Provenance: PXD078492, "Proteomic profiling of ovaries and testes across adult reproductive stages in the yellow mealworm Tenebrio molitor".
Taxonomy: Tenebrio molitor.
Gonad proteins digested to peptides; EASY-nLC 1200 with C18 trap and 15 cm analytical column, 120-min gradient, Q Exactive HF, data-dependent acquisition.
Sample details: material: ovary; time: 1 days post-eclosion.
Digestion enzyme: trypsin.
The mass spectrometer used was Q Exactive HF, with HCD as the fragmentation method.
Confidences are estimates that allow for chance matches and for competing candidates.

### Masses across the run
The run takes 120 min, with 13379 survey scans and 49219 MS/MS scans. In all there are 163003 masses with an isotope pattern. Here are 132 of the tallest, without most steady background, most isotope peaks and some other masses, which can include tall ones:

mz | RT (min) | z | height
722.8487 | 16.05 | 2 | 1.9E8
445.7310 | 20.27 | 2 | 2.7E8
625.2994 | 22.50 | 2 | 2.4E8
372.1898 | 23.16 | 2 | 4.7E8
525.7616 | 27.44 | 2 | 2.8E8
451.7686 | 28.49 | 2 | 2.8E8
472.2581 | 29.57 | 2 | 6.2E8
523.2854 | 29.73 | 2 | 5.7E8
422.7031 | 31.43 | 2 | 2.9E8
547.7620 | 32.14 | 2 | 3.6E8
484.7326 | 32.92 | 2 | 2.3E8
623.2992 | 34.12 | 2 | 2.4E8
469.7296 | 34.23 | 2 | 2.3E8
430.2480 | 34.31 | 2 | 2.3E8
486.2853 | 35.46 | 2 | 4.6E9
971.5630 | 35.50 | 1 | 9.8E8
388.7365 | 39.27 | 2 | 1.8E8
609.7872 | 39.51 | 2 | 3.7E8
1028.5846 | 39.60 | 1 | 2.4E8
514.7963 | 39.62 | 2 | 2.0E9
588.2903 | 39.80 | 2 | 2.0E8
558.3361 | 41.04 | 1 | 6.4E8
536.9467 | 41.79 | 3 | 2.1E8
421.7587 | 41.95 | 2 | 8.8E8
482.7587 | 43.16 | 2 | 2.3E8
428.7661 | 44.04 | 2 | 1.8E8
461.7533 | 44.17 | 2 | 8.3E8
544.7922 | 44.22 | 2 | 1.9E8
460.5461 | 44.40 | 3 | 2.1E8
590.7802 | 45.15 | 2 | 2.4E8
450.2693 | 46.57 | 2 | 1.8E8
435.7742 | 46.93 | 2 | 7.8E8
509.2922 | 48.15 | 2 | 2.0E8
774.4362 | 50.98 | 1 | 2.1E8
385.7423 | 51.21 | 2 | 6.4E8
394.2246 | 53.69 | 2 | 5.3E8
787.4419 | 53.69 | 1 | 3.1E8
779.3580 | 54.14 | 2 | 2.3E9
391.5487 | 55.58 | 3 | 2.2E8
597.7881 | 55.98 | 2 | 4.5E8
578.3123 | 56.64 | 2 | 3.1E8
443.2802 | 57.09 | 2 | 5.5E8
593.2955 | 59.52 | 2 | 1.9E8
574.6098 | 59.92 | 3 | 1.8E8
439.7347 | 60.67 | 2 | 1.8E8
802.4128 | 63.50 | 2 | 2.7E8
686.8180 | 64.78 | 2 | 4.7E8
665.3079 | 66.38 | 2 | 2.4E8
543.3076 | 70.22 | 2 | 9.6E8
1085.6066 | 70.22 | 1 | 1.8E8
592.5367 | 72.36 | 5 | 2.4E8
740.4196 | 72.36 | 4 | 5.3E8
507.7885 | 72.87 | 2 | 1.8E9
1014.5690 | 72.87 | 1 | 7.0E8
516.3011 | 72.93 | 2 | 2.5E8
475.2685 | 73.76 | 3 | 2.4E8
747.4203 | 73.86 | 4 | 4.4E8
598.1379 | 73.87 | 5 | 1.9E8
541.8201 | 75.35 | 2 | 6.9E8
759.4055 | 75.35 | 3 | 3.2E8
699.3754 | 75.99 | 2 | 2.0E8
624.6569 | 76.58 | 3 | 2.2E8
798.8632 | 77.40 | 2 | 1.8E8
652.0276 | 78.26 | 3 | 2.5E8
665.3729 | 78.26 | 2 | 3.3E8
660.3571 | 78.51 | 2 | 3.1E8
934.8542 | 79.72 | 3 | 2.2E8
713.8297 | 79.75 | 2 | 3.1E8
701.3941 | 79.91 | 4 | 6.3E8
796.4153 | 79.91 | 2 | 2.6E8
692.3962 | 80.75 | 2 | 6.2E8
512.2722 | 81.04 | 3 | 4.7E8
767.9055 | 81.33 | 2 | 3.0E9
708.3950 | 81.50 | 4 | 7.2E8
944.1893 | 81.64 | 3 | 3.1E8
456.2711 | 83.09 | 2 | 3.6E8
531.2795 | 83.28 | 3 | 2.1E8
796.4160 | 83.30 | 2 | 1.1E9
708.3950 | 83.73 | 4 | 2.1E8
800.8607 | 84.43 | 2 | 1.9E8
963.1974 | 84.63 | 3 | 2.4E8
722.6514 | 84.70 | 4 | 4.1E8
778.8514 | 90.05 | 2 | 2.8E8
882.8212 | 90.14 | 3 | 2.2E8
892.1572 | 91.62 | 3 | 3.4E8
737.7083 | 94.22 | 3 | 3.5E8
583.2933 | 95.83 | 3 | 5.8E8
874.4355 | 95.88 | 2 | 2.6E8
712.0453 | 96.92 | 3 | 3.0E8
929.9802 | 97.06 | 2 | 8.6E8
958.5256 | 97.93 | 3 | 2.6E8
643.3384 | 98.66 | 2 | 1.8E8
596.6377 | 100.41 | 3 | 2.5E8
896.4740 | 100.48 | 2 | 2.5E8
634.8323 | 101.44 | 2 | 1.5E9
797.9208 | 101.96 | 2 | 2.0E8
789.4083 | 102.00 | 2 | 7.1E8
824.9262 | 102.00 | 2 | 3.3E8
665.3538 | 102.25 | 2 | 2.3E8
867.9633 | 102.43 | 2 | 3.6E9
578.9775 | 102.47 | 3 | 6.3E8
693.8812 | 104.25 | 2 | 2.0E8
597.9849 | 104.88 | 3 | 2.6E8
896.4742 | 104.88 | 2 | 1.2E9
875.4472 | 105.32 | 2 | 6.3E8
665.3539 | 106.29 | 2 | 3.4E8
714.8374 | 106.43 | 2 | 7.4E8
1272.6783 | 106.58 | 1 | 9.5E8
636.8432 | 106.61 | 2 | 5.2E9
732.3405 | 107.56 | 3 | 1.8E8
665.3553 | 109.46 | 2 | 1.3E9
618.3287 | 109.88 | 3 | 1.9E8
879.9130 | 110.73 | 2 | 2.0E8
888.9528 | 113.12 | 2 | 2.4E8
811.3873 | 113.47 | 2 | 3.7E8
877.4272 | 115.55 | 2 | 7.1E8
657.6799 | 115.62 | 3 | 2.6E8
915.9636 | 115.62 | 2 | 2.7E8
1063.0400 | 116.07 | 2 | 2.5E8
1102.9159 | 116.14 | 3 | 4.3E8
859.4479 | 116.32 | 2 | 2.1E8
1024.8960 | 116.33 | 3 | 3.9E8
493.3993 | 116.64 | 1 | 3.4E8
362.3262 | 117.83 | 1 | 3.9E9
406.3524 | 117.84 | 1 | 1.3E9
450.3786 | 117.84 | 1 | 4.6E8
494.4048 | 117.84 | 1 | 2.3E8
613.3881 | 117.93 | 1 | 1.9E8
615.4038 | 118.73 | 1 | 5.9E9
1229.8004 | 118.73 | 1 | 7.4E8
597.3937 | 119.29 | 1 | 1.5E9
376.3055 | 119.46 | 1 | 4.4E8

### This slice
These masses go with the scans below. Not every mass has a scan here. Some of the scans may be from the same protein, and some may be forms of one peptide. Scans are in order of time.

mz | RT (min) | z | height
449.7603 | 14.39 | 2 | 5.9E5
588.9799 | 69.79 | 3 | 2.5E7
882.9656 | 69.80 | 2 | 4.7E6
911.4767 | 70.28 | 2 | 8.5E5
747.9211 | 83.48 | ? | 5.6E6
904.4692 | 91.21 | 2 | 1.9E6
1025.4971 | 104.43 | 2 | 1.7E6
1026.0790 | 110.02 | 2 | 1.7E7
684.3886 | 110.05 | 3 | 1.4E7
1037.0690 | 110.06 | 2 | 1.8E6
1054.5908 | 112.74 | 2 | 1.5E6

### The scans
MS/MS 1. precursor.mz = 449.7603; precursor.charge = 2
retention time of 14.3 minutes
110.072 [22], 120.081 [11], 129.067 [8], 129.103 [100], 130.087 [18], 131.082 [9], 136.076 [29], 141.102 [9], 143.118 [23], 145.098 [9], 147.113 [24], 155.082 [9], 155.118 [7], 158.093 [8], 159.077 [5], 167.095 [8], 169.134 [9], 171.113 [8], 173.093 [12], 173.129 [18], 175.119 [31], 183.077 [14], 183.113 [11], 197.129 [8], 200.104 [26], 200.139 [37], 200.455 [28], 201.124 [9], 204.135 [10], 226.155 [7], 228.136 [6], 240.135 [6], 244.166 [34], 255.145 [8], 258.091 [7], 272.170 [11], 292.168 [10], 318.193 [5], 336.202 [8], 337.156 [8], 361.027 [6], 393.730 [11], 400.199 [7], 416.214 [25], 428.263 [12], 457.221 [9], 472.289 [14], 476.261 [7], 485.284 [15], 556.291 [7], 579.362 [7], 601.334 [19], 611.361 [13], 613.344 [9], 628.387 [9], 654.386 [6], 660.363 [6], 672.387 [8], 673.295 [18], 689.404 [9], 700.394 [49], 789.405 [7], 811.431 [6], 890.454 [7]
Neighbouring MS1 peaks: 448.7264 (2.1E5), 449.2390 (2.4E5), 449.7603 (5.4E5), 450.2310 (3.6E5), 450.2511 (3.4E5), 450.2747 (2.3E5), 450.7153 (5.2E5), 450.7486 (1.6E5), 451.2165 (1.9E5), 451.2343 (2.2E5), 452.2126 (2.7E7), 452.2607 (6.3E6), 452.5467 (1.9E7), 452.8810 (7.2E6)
Likeliest peptide: not identified

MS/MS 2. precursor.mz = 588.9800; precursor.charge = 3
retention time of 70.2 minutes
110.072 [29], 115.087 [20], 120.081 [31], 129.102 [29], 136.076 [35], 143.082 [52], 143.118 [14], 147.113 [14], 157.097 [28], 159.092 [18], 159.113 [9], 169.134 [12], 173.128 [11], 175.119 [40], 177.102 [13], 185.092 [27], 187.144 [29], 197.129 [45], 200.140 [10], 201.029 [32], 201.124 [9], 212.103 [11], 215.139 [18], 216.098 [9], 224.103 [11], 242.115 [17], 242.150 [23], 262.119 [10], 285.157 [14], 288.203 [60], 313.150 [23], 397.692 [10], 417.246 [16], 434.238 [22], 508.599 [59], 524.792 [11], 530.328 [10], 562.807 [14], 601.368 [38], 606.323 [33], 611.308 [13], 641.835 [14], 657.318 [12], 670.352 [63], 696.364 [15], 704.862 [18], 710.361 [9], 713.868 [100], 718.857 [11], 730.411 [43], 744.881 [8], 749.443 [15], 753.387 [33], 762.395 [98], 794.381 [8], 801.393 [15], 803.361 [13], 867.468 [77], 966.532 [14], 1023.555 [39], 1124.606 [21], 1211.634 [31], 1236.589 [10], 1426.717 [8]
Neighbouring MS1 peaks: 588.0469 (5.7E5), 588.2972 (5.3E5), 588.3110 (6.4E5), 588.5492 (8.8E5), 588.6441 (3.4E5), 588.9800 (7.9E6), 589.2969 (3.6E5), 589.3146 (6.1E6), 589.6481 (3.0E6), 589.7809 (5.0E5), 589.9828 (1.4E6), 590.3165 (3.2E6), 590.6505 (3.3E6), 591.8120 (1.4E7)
Likeliest peptide: AAVPSGASTGVHEALELR
Est. probability: 0.99
Source protein: Enolase (GEV33_003894, A0A8J6HQE3)
Fragment ions: 713.868: y14²⁺ | 762.395: y15²⁺ | 867.468: y7 | 670.352: y13²⁺ | 288.203: y2 | 508.599: y15³⁺ | 143.082: b2 | 197.129: int. VP | 730.411: y6 | 175.119: y1 | 1023.555: y9 | 601.368: y5 | 606.323: y11²⁺ | 753.387: y15-H2O²⁺ | 1211.634: y11 | 129.102: int. GV-CO | 110.072: immonium H | 157.097: int. GV | 185.092: int. PS | 242.150: b3 | 313.150: int. PSGA | 434.238: y7²⁺ | 1124.606: y10 | 115.087: a2 | 704.862: y14-H2O²⁺ | 242.115: int. PSG | 417.246: y3 | 966.532: y8 | 562.807: y10²⁺ | 169.134: int. VP-CO | 224.103: int. PSG-H2O | 530.328: y4 | 216.098: int. SGA | 1426.717: y14

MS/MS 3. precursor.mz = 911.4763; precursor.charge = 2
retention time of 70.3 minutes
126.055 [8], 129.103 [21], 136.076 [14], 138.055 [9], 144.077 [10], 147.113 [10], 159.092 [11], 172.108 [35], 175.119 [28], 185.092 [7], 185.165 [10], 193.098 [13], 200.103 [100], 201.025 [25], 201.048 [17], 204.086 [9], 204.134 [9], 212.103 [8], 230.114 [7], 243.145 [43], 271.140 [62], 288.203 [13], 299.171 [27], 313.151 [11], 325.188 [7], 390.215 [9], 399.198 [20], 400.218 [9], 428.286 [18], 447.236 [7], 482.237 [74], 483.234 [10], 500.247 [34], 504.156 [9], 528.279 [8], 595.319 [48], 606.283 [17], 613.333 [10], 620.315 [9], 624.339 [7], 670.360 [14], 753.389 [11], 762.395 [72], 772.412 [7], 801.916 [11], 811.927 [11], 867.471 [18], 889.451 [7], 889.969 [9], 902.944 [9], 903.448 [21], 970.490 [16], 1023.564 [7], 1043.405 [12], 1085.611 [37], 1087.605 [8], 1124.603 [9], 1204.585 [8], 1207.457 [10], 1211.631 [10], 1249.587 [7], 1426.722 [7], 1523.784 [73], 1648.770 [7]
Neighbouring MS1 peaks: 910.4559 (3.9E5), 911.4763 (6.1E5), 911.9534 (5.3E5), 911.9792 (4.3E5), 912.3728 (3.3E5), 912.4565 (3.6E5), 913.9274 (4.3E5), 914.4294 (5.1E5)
Compared with scan 2, the neutral mass is about 57.02 Da heavier. Shared peaks include that scan's y2, y7, y9, y10, y11, y13²⁺, y14 and y15²⁺. Moved by the same mass: scan 2's b2 to 200.103, b3 to 299.171.
Likeliest peptide: (cam)-AAVPSGASTGVHEALELR
Est. probability: 0.70
Source protein: Enolase (GEV33_003894, A0A8J6HQE3), if the peptide is right
Fragment ions: 200.103: b2 | 1523.784: y15 | 762.395: y15²⁺ | 172.108: a2 | 175.119: y1 | 299.171: b3 | 867.471: y7 | 670.360: y13²⁺ | 288.203: y2 | 753.389: y15-H2O²⁺ | 313.151: int. PSGA | 811.927: y16²⁺ | 1211.631: y11 | 400.218: y3-NH3 | 1124.603: y10 | 1023.564: y9 | 1426.722: y14

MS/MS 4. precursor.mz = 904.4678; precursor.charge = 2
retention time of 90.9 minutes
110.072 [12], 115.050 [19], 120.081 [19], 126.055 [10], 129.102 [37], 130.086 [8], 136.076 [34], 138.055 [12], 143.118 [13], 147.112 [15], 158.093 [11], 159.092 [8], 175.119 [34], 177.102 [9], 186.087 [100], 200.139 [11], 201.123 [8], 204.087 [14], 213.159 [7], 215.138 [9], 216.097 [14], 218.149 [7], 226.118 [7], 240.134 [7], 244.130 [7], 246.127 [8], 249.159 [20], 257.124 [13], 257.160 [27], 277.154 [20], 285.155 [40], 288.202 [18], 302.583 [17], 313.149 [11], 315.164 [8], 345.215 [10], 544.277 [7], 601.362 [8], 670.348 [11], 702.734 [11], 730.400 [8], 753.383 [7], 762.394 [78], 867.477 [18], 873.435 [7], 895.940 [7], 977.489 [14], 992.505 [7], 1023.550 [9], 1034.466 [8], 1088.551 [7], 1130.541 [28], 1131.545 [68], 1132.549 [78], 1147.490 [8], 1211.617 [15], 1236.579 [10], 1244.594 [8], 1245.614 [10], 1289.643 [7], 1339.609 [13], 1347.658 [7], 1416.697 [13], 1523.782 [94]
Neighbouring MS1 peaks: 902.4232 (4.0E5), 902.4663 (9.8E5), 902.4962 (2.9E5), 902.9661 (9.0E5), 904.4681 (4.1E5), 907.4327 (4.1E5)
Compared with scan 2, this peptide measures about 43.00 Da heavier. The peaks in common include that scan's y2, y5, y6, y7, y9, y11, y13²⁺ and y15²⁺. Shifted by that mass: that scan's b2 to 186.087, b3 to 285.155.
Likeliest peptide: (carb)-AAVPSGASTGVHEALELR
Est. probability: 0.90
Source protein: Enolase (GEV33_003894, A0A8J6HQE3)
Fragment ions: 186.087: b2 | 1523.782: y15 | 762.394: y15²⁺ | 285.155: b3 | 175.119: y1 | 257.160: a3 | 115.050: b1 | 867.477: y7 | 288.202: y2 | 1211.617: y11 | 216.097: int. SGA | 110.072: immonium H | 313.149: int. PSGA | 158.093: a2 | 670.348: y13²⁺ | 1023.550: y9 | 730.400: y6 | 601.362: y5 | 753.383: y15-H2O²⁺ | 895.940: precursor-NH3²⁺

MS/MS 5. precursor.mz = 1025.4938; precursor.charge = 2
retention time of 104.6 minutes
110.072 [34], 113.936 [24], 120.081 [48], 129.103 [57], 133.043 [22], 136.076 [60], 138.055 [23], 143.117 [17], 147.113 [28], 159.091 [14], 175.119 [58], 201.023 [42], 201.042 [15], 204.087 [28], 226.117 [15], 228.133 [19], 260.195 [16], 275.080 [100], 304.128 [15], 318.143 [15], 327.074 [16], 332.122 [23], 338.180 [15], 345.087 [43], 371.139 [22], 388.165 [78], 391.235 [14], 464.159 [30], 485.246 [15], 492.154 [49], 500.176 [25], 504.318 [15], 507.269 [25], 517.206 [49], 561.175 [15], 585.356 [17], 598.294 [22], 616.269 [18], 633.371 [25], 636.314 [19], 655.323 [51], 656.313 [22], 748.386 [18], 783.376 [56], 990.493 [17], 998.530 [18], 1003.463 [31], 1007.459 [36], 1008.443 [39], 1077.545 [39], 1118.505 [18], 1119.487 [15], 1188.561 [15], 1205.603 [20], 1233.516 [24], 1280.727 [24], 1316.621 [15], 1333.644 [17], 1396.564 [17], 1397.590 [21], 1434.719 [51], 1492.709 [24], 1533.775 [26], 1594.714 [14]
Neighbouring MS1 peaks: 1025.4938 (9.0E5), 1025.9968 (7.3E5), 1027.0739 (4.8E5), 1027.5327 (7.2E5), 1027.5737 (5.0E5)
Likeliest peptide: C(cam)NLEVTQQSEIDELMLK
Est. probability: 0.99
Source protein: Enolase (GEV33_003894, A0A8J6HQE3)
Fragment ions: 275.080: b2 | 388.165: b3 | 129.103: y1-H2O | 1434.719: y12 | 517.206: b4 | 1077.545: y9 | 147.113: y1 | 1533.775: y13 | 633.371: y5 | 500.176: b4-NH3 | 133.043: a1 | 371.139: b3-NH3 | 1205.603: y10 | 748.386: y6 | 616.269: b5 | 1333.644: y11 | 260.195: y2 | 1316.621: y11-NH3 | 1188.561: y10-NH3 | 504.318: y4 | 391.235: y3

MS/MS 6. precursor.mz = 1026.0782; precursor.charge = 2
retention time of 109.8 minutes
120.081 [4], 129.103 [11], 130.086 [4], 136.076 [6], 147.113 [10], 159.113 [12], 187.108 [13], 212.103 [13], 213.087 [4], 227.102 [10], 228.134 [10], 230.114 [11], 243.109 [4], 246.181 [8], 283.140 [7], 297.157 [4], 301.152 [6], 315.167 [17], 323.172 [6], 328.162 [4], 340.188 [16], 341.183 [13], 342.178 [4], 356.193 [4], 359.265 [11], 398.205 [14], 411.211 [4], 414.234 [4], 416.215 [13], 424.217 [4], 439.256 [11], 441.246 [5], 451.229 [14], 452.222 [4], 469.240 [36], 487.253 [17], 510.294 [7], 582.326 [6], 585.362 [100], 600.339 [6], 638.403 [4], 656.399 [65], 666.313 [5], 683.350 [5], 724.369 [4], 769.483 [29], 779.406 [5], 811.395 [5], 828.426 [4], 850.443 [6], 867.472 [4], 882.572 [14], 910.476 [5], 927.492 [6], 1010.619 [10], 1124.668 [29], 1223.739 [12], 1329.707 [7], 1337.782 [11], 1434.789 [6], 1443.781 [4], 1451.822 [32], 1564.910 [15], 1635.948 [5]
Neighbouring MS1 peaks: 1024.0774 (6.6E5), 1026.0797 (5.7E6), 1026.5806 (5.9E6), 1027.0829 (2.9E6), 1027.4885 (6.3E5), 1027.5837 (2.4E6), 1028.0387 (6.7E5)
Likeliest peptide: SVQTAINNVNQIIAPELVK
Est. probability: 0.99
Source protein: Enolase (GEV33_003894, A0A8J6HQE3)
Fragment ions: 585.362: y5 | 656.399: y6 | 469.240: b5-H2O | 1451.822: y13 | 1124.668: y10 | 769.483: y7 | 315.167: b3 | 487.253: b5 | 340.188: int. PEL | 1564.910: y14 | 398.205: b4-H2O | 882.572: y8 | 416.215: b4 | 212.103: int. QT-H2O | 187.108: b2 | 159.113: a2 | 1223.739: y11 | 1337.782: y12 | 230.114: int. QT | 129.103: y1-H2O | 359.265: y3 | 439.256: int. PELV | 227.102: int. PE | 1010.619: y9 | 228.134: int. VQ | 147.113: y1 | 246.181: y2 | 283.140: int. QTA-H2O | 927.492: b9 | 582.326: b6-H2O | 600.339: b6 | 1434.789: y13-NH3 | 301.152: int. QTA | 1635.948: y15 | 441.246: int. INNV | 811.395: b8-NH3 | 243.109: int. NQ | 414.234: int. QTAI | 297.157: b3-H2O | 130.086: y1-NH3 | 342.178: int. INN | 328.162: int. NNV | 356.193: int. NQI | 828.426: b8

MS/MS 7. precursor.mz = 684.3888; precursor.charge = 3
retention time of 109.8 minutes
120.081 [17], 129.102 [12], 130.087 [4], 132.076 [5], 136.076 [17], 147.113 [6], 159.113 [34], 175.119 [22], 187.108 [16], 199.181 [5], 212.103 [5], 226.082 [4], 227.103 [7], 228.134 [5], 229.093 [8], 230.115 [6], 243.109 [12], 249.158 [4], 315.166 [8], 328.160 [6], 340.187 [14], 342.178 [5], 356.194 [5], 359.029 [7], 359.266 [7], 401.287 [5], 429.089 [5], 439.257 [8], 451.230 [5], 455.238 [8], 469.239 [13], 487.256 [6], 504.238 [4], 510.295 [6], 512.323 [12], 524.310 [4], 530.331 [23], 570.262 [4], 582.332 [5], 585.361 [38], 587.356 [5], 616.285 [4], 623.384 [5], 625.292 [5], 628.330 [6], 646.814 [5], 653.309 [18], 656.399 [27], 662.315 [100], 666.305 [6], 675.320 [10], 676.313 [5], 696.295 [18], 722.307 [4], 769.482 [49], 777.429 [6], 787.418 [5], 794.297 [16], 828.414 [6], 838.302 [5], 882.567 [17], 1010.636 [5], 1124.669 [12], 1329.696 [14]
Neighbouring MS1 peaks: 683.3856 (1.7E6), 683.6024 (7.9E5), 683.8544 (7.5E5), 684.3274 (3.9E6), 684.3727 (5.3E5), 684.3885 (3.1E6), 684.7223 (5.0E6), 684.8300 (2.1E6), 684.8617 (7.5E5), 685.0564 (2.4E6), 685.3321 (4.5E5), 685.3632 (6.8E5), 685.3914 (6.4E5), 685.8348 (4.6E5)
Same neutral mass as scan 6, in a different charge state and at about the same time. The peaks in common include that scan's b8, y1, y3, y5, y6, y7, y8 and y10.
Likeliest peptide: SVQTAINNVNQIIAPELVK
Est. probability: 0.99
Source protein: Enolase (GEV33_003894, A0A8J6HQE3)
Fragment ions: 769.482: y7 | 585.361: y5 | 159.113: a2 | 656.399: y6 | 882.567: y8 | 187.108: b2 | 340.187: int. PEL | 469.239: b5-H2O | 129.102: y1-H2O | 1124.669: y10 | 439.257: int. PELV | 315.166: b3 | 359.266: y3 | 147.113: y1 | 328.160: int. NNV | 828.414: b8 | 487.256: b5 | 356.194: int. NQI | 342.178: int. INN | 130.087: y1-NH3

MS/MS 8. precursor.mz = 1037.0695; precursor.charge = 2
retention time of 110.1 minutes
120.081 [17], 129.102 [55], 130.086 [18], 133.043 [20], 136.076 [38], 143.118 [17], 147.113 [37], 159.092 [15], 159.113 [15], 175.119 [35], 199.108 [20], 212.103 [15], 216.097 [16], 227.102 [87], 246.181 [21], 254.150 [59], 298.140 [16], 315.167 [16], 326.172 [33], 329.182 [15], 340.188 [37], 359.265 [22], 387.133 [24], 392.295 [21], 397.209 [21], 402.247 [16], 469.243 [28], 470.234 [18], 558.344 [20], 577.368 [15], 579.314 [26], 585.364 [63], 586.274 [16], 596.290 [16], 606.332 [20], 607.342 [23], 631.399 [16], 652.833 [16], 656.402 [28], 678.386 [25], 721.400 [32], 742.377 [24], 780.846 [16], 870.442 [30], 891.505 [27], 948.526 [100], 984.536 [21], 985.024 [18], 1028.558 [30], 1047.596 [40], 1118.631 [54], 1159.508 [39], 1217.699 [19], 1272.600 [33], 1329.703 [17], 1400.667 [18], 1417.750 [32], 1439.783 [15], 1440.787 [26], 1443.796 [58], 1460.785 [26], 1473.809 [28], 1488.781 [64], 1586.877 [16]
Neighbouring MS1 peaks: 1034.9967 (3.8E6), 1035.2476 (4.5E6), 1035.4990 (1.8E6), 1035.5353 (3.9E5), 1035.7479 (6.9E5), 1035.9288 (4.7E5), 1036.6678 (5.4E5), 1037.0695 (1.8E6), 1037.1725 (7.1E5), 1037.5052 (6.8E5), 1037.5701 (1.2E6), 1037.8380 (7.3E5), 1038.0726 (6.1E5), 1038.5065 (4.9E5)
Likeliest peptide: not identified

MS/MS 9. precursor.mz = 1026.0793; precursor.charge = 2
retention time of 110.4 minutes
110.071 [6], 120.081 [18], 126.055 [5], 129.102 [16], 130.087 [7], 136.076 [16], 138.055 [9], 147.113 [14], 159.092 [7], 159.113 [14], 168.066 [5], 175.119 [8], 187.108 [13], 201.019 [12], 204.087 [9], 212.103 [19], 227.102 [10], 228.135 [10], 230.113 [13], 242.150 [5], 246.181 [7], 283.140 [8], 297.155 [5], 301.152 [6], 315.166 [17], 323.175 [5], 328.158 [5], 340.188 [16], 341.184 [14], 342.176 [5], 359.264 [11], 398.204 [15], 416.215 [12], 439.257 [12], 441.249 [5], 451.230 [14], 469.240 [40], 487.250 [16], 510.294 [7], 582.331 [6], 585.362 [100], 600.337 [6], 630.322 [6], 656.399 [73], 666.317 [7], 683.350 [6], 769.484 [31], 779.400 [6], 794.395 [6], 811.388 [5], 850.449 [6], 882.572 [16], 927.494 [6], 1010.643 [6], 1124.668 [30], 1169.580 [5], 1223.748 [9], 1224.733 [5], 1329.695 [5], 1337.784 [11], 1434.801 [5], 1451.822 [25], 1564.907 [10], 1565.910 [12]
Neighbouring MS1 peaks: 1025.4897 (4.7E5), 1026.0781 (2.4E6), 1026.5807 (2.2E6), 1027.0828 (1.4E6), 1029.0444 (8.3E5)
Same neutral mass as scan 7, at another charge. Shared peaks include scan 7's b5, y1, y3, y5, y6, y7, y8 and y10.
Likeliest peptide: SVQTAINNVNQIIAPELVK
Est. probability: 0.99
Source protein: Enolase (GEV33_003894, A0A8J6HQE3)
Fragment ions: 585.362: y5 | 656.399: y6 | 469.240: b5-H2O | 769.484: y7 | 1124.668: y10 | 1451.822: y13 | 212.103: int. QT-H2O | 315.166: b3 | 340.188: int. PEL | 487.250: b5 | 129.102: y1-H2O | 882.572: y8 | 398.204: b4-H2O | 147.113: y1 | 159.113: a2 | 187.108: b2 | 230.113: int. QT | 416.215: b4 | 439.257: int. PELV | 1565.910: y14 isotope | 1337.784: y12 | 359.264: y3 | 1564.907: y14 | 228.135: int. VQ | 227.102: int. PE | 1223.748: y11 | 283.140: int. QTA-H2O | 246.181: y2 | 130.087: y1-NH3 | 927.494: b9 | 600.337: b6 | 582.331: b6-H2O | 301.152: int. QTA | 1434.801: y13-NH3 | 342.176: int. INN | 441.249: int. INNV | 811.388: b8-NH3 | 242.150: int. QI | 297.155: b3-H2O

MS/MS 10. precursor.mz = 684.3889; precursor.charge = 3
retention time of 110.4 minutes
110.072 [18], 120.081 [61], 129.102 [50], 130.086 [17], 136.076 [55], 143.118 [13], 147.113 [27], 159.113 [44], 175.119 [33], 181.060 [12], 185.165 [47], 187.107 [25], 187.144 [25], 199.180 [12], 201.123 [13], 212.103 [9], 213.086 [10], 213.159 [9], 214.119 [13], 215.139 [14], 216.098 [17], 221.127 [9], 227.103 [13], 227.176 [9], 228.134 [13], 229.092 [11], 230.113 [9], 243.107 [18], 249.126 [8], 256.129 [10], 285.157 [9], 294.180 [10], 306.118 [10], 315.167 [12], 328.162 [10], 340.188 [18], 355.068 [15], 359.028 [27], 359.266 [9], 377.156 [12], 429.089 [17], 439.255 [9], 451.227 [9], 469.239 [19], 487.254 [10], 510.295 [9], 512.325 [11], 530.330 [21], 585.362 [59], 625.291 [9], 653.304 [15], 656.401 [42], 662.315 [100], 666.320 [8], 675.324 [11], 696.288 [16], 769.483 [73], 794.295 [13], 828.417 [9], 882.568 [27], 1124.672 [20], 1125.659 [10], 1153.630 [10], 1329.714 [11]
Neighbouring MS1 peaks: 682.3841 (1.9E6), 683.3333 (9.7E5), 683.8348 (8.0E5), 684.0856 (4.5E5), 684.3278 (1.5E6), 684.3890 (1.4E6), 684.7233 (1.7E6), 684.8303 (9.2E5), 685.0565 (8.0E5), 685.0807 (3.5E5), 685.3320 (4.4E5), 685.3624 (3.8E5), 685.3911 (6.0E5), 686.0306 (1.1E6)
The same precursor as scan 7. Shared peaks include scan 7's b8, y1, y3, y5, y6, y7, y8 and y10.
Likeliest peptide: SVQTAINNVNQIIAPELVK
Est. probability: 0.99
Source protein: Enolase (GEV33_003894, A0A8J6HQE3)
Fragment ions: 769.483: y7 | 585.362: y5 | 129.102: y1-H2O | 159.113: a2 | 656.401: y6 | 882.568: y8 | 147.113: y1 | 187.107: b2 | 1124.672: y10 | 469.239: b5-H2O | 340.188: int. PEL | 130.086: y1-NH3 | 315.167: b3 | 328.162: int. NNV | 487.254: b5 | 439.255: int. PELV | 359.266: y3 | 828.417: b8

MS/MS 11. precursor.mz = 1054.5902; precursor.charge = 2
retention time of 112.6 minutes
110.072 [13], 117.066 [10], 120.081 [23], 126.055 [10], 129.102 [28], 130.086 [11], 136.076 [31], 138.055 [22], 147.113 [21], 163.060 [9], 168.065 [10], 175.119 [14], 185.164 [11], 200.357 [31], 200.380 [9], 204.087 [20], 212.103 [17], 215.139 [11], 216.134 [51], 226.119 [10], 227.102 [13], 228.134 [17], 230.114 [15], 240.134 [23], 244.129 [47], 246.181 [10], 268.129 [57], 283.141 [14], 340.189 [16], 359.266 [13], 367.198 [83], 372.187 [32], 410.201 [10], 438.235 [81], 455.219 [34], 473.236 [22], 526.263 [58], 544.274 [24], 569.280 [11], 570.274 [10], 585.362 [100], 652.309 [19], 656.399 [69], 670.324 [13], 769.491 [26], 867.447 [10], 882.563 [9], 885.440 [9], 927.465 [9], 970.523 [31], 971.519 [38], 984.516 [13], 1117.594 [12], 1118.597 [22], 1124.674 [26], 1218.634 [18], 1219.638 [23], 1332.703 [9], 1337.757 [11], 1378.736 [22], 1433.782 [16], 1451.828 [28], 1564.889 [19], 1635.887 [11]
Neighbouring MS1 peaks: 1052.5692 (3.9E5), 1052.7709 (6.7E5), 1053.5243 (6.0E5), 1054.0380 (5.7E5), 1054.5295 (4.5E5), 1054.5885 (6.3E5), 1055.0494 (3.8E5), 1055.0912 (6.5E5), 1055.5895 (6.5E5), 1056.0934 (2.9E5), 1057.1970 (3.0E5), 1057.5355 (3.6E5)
Relative to scan 10, this peptide measures about 57.02 Da heavier. Shared peaks include that scan's y1, y3, y5, y6, y7, y8 and y10. Moved by the same mass: that scan's b2 to 244.129, b3 to 372.187, b5 to 544.274, b8 to 885.440.
Likeliest peptide: (cam)-SVQTAINNVNQIIAPELVK
Est. probability: 0.70
Source protein: Enolase (GEV33_003894, A0A8J6HQE3), if the peptide is right
Fragment ions: 585.362: y5 | 656.399: y6 | 526.263: b5-H2O | 216.134: a2 | 244.129: b2 | 455.219: b4-H2O | 372.187: b3 | 1451.828: y13 | 129.102: y1-H2O | 1124.674: y10 | 769.491: y7 | 544.274: b5 | 473.236: b4 | 147.113: y1 | 1564.889: y14 | 228.134: int. VQ | 212.103: int. QT-H2O | 340.189: int. PEL | 230.114: int. QT | 227.102: int. PE | 984.516: b9 | 359.266: y3 | 130.086: y1-NH3 | 226.119: b2-H2O | 117.066: a1 | 867.447: b8-H2O | 246.181: y2 | 882.563: y8 | 885.440: b8

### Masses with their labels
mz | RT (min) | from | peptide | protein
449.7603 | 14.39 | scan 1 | unknown | -
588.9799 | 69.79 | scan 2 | AAVPSGASTGVHEALELR | Enolase (A0A8J6HQE3)
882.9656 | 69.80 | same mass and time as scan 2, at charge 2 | AAVPSGASTGVHEALELR | Enolase (A0A8J6HQE3)
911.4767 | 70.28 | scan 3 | (cam)-AAVPSGASTGVHEALELR (uncertain) | Enolase (A0A8J6HQE3), if the peptide is right
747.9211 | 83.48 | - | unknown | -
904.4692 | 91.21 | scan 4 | (carb)-AAVPSGASTGVHEALELR | Enolase (A0A8J6HQE3)
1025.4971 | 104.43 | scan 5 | C(cam)NLEVTQQSEIDELMLK | Enolase (A0A8J6HQE3)
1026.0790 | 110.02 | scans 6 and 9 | SVQTAINNVNQIIAPELVK | Enolase (A0A8J6HQE3)
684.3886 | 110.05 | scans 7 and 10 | SVQTAINNVNQIIAPELVK | Enolase (A0A8J6HQE3)
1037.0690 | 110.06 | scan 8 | unknown | -
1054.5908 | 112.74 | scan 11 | (cam)-SVQTAINNVNQIIAPELVK (uncertain) | Enolase (A0A8J6HQE3), if the peptide is right

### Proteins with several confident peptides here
- Scans 2, 4, 5, 6, 7, 9 and 10: 3 peptides of Enolase (GEV33_003894, A0A8J6HQE3). These scans cover residues 122-139 and 150-185 of its 908 residues. Scans 3 and 11 may belong here too.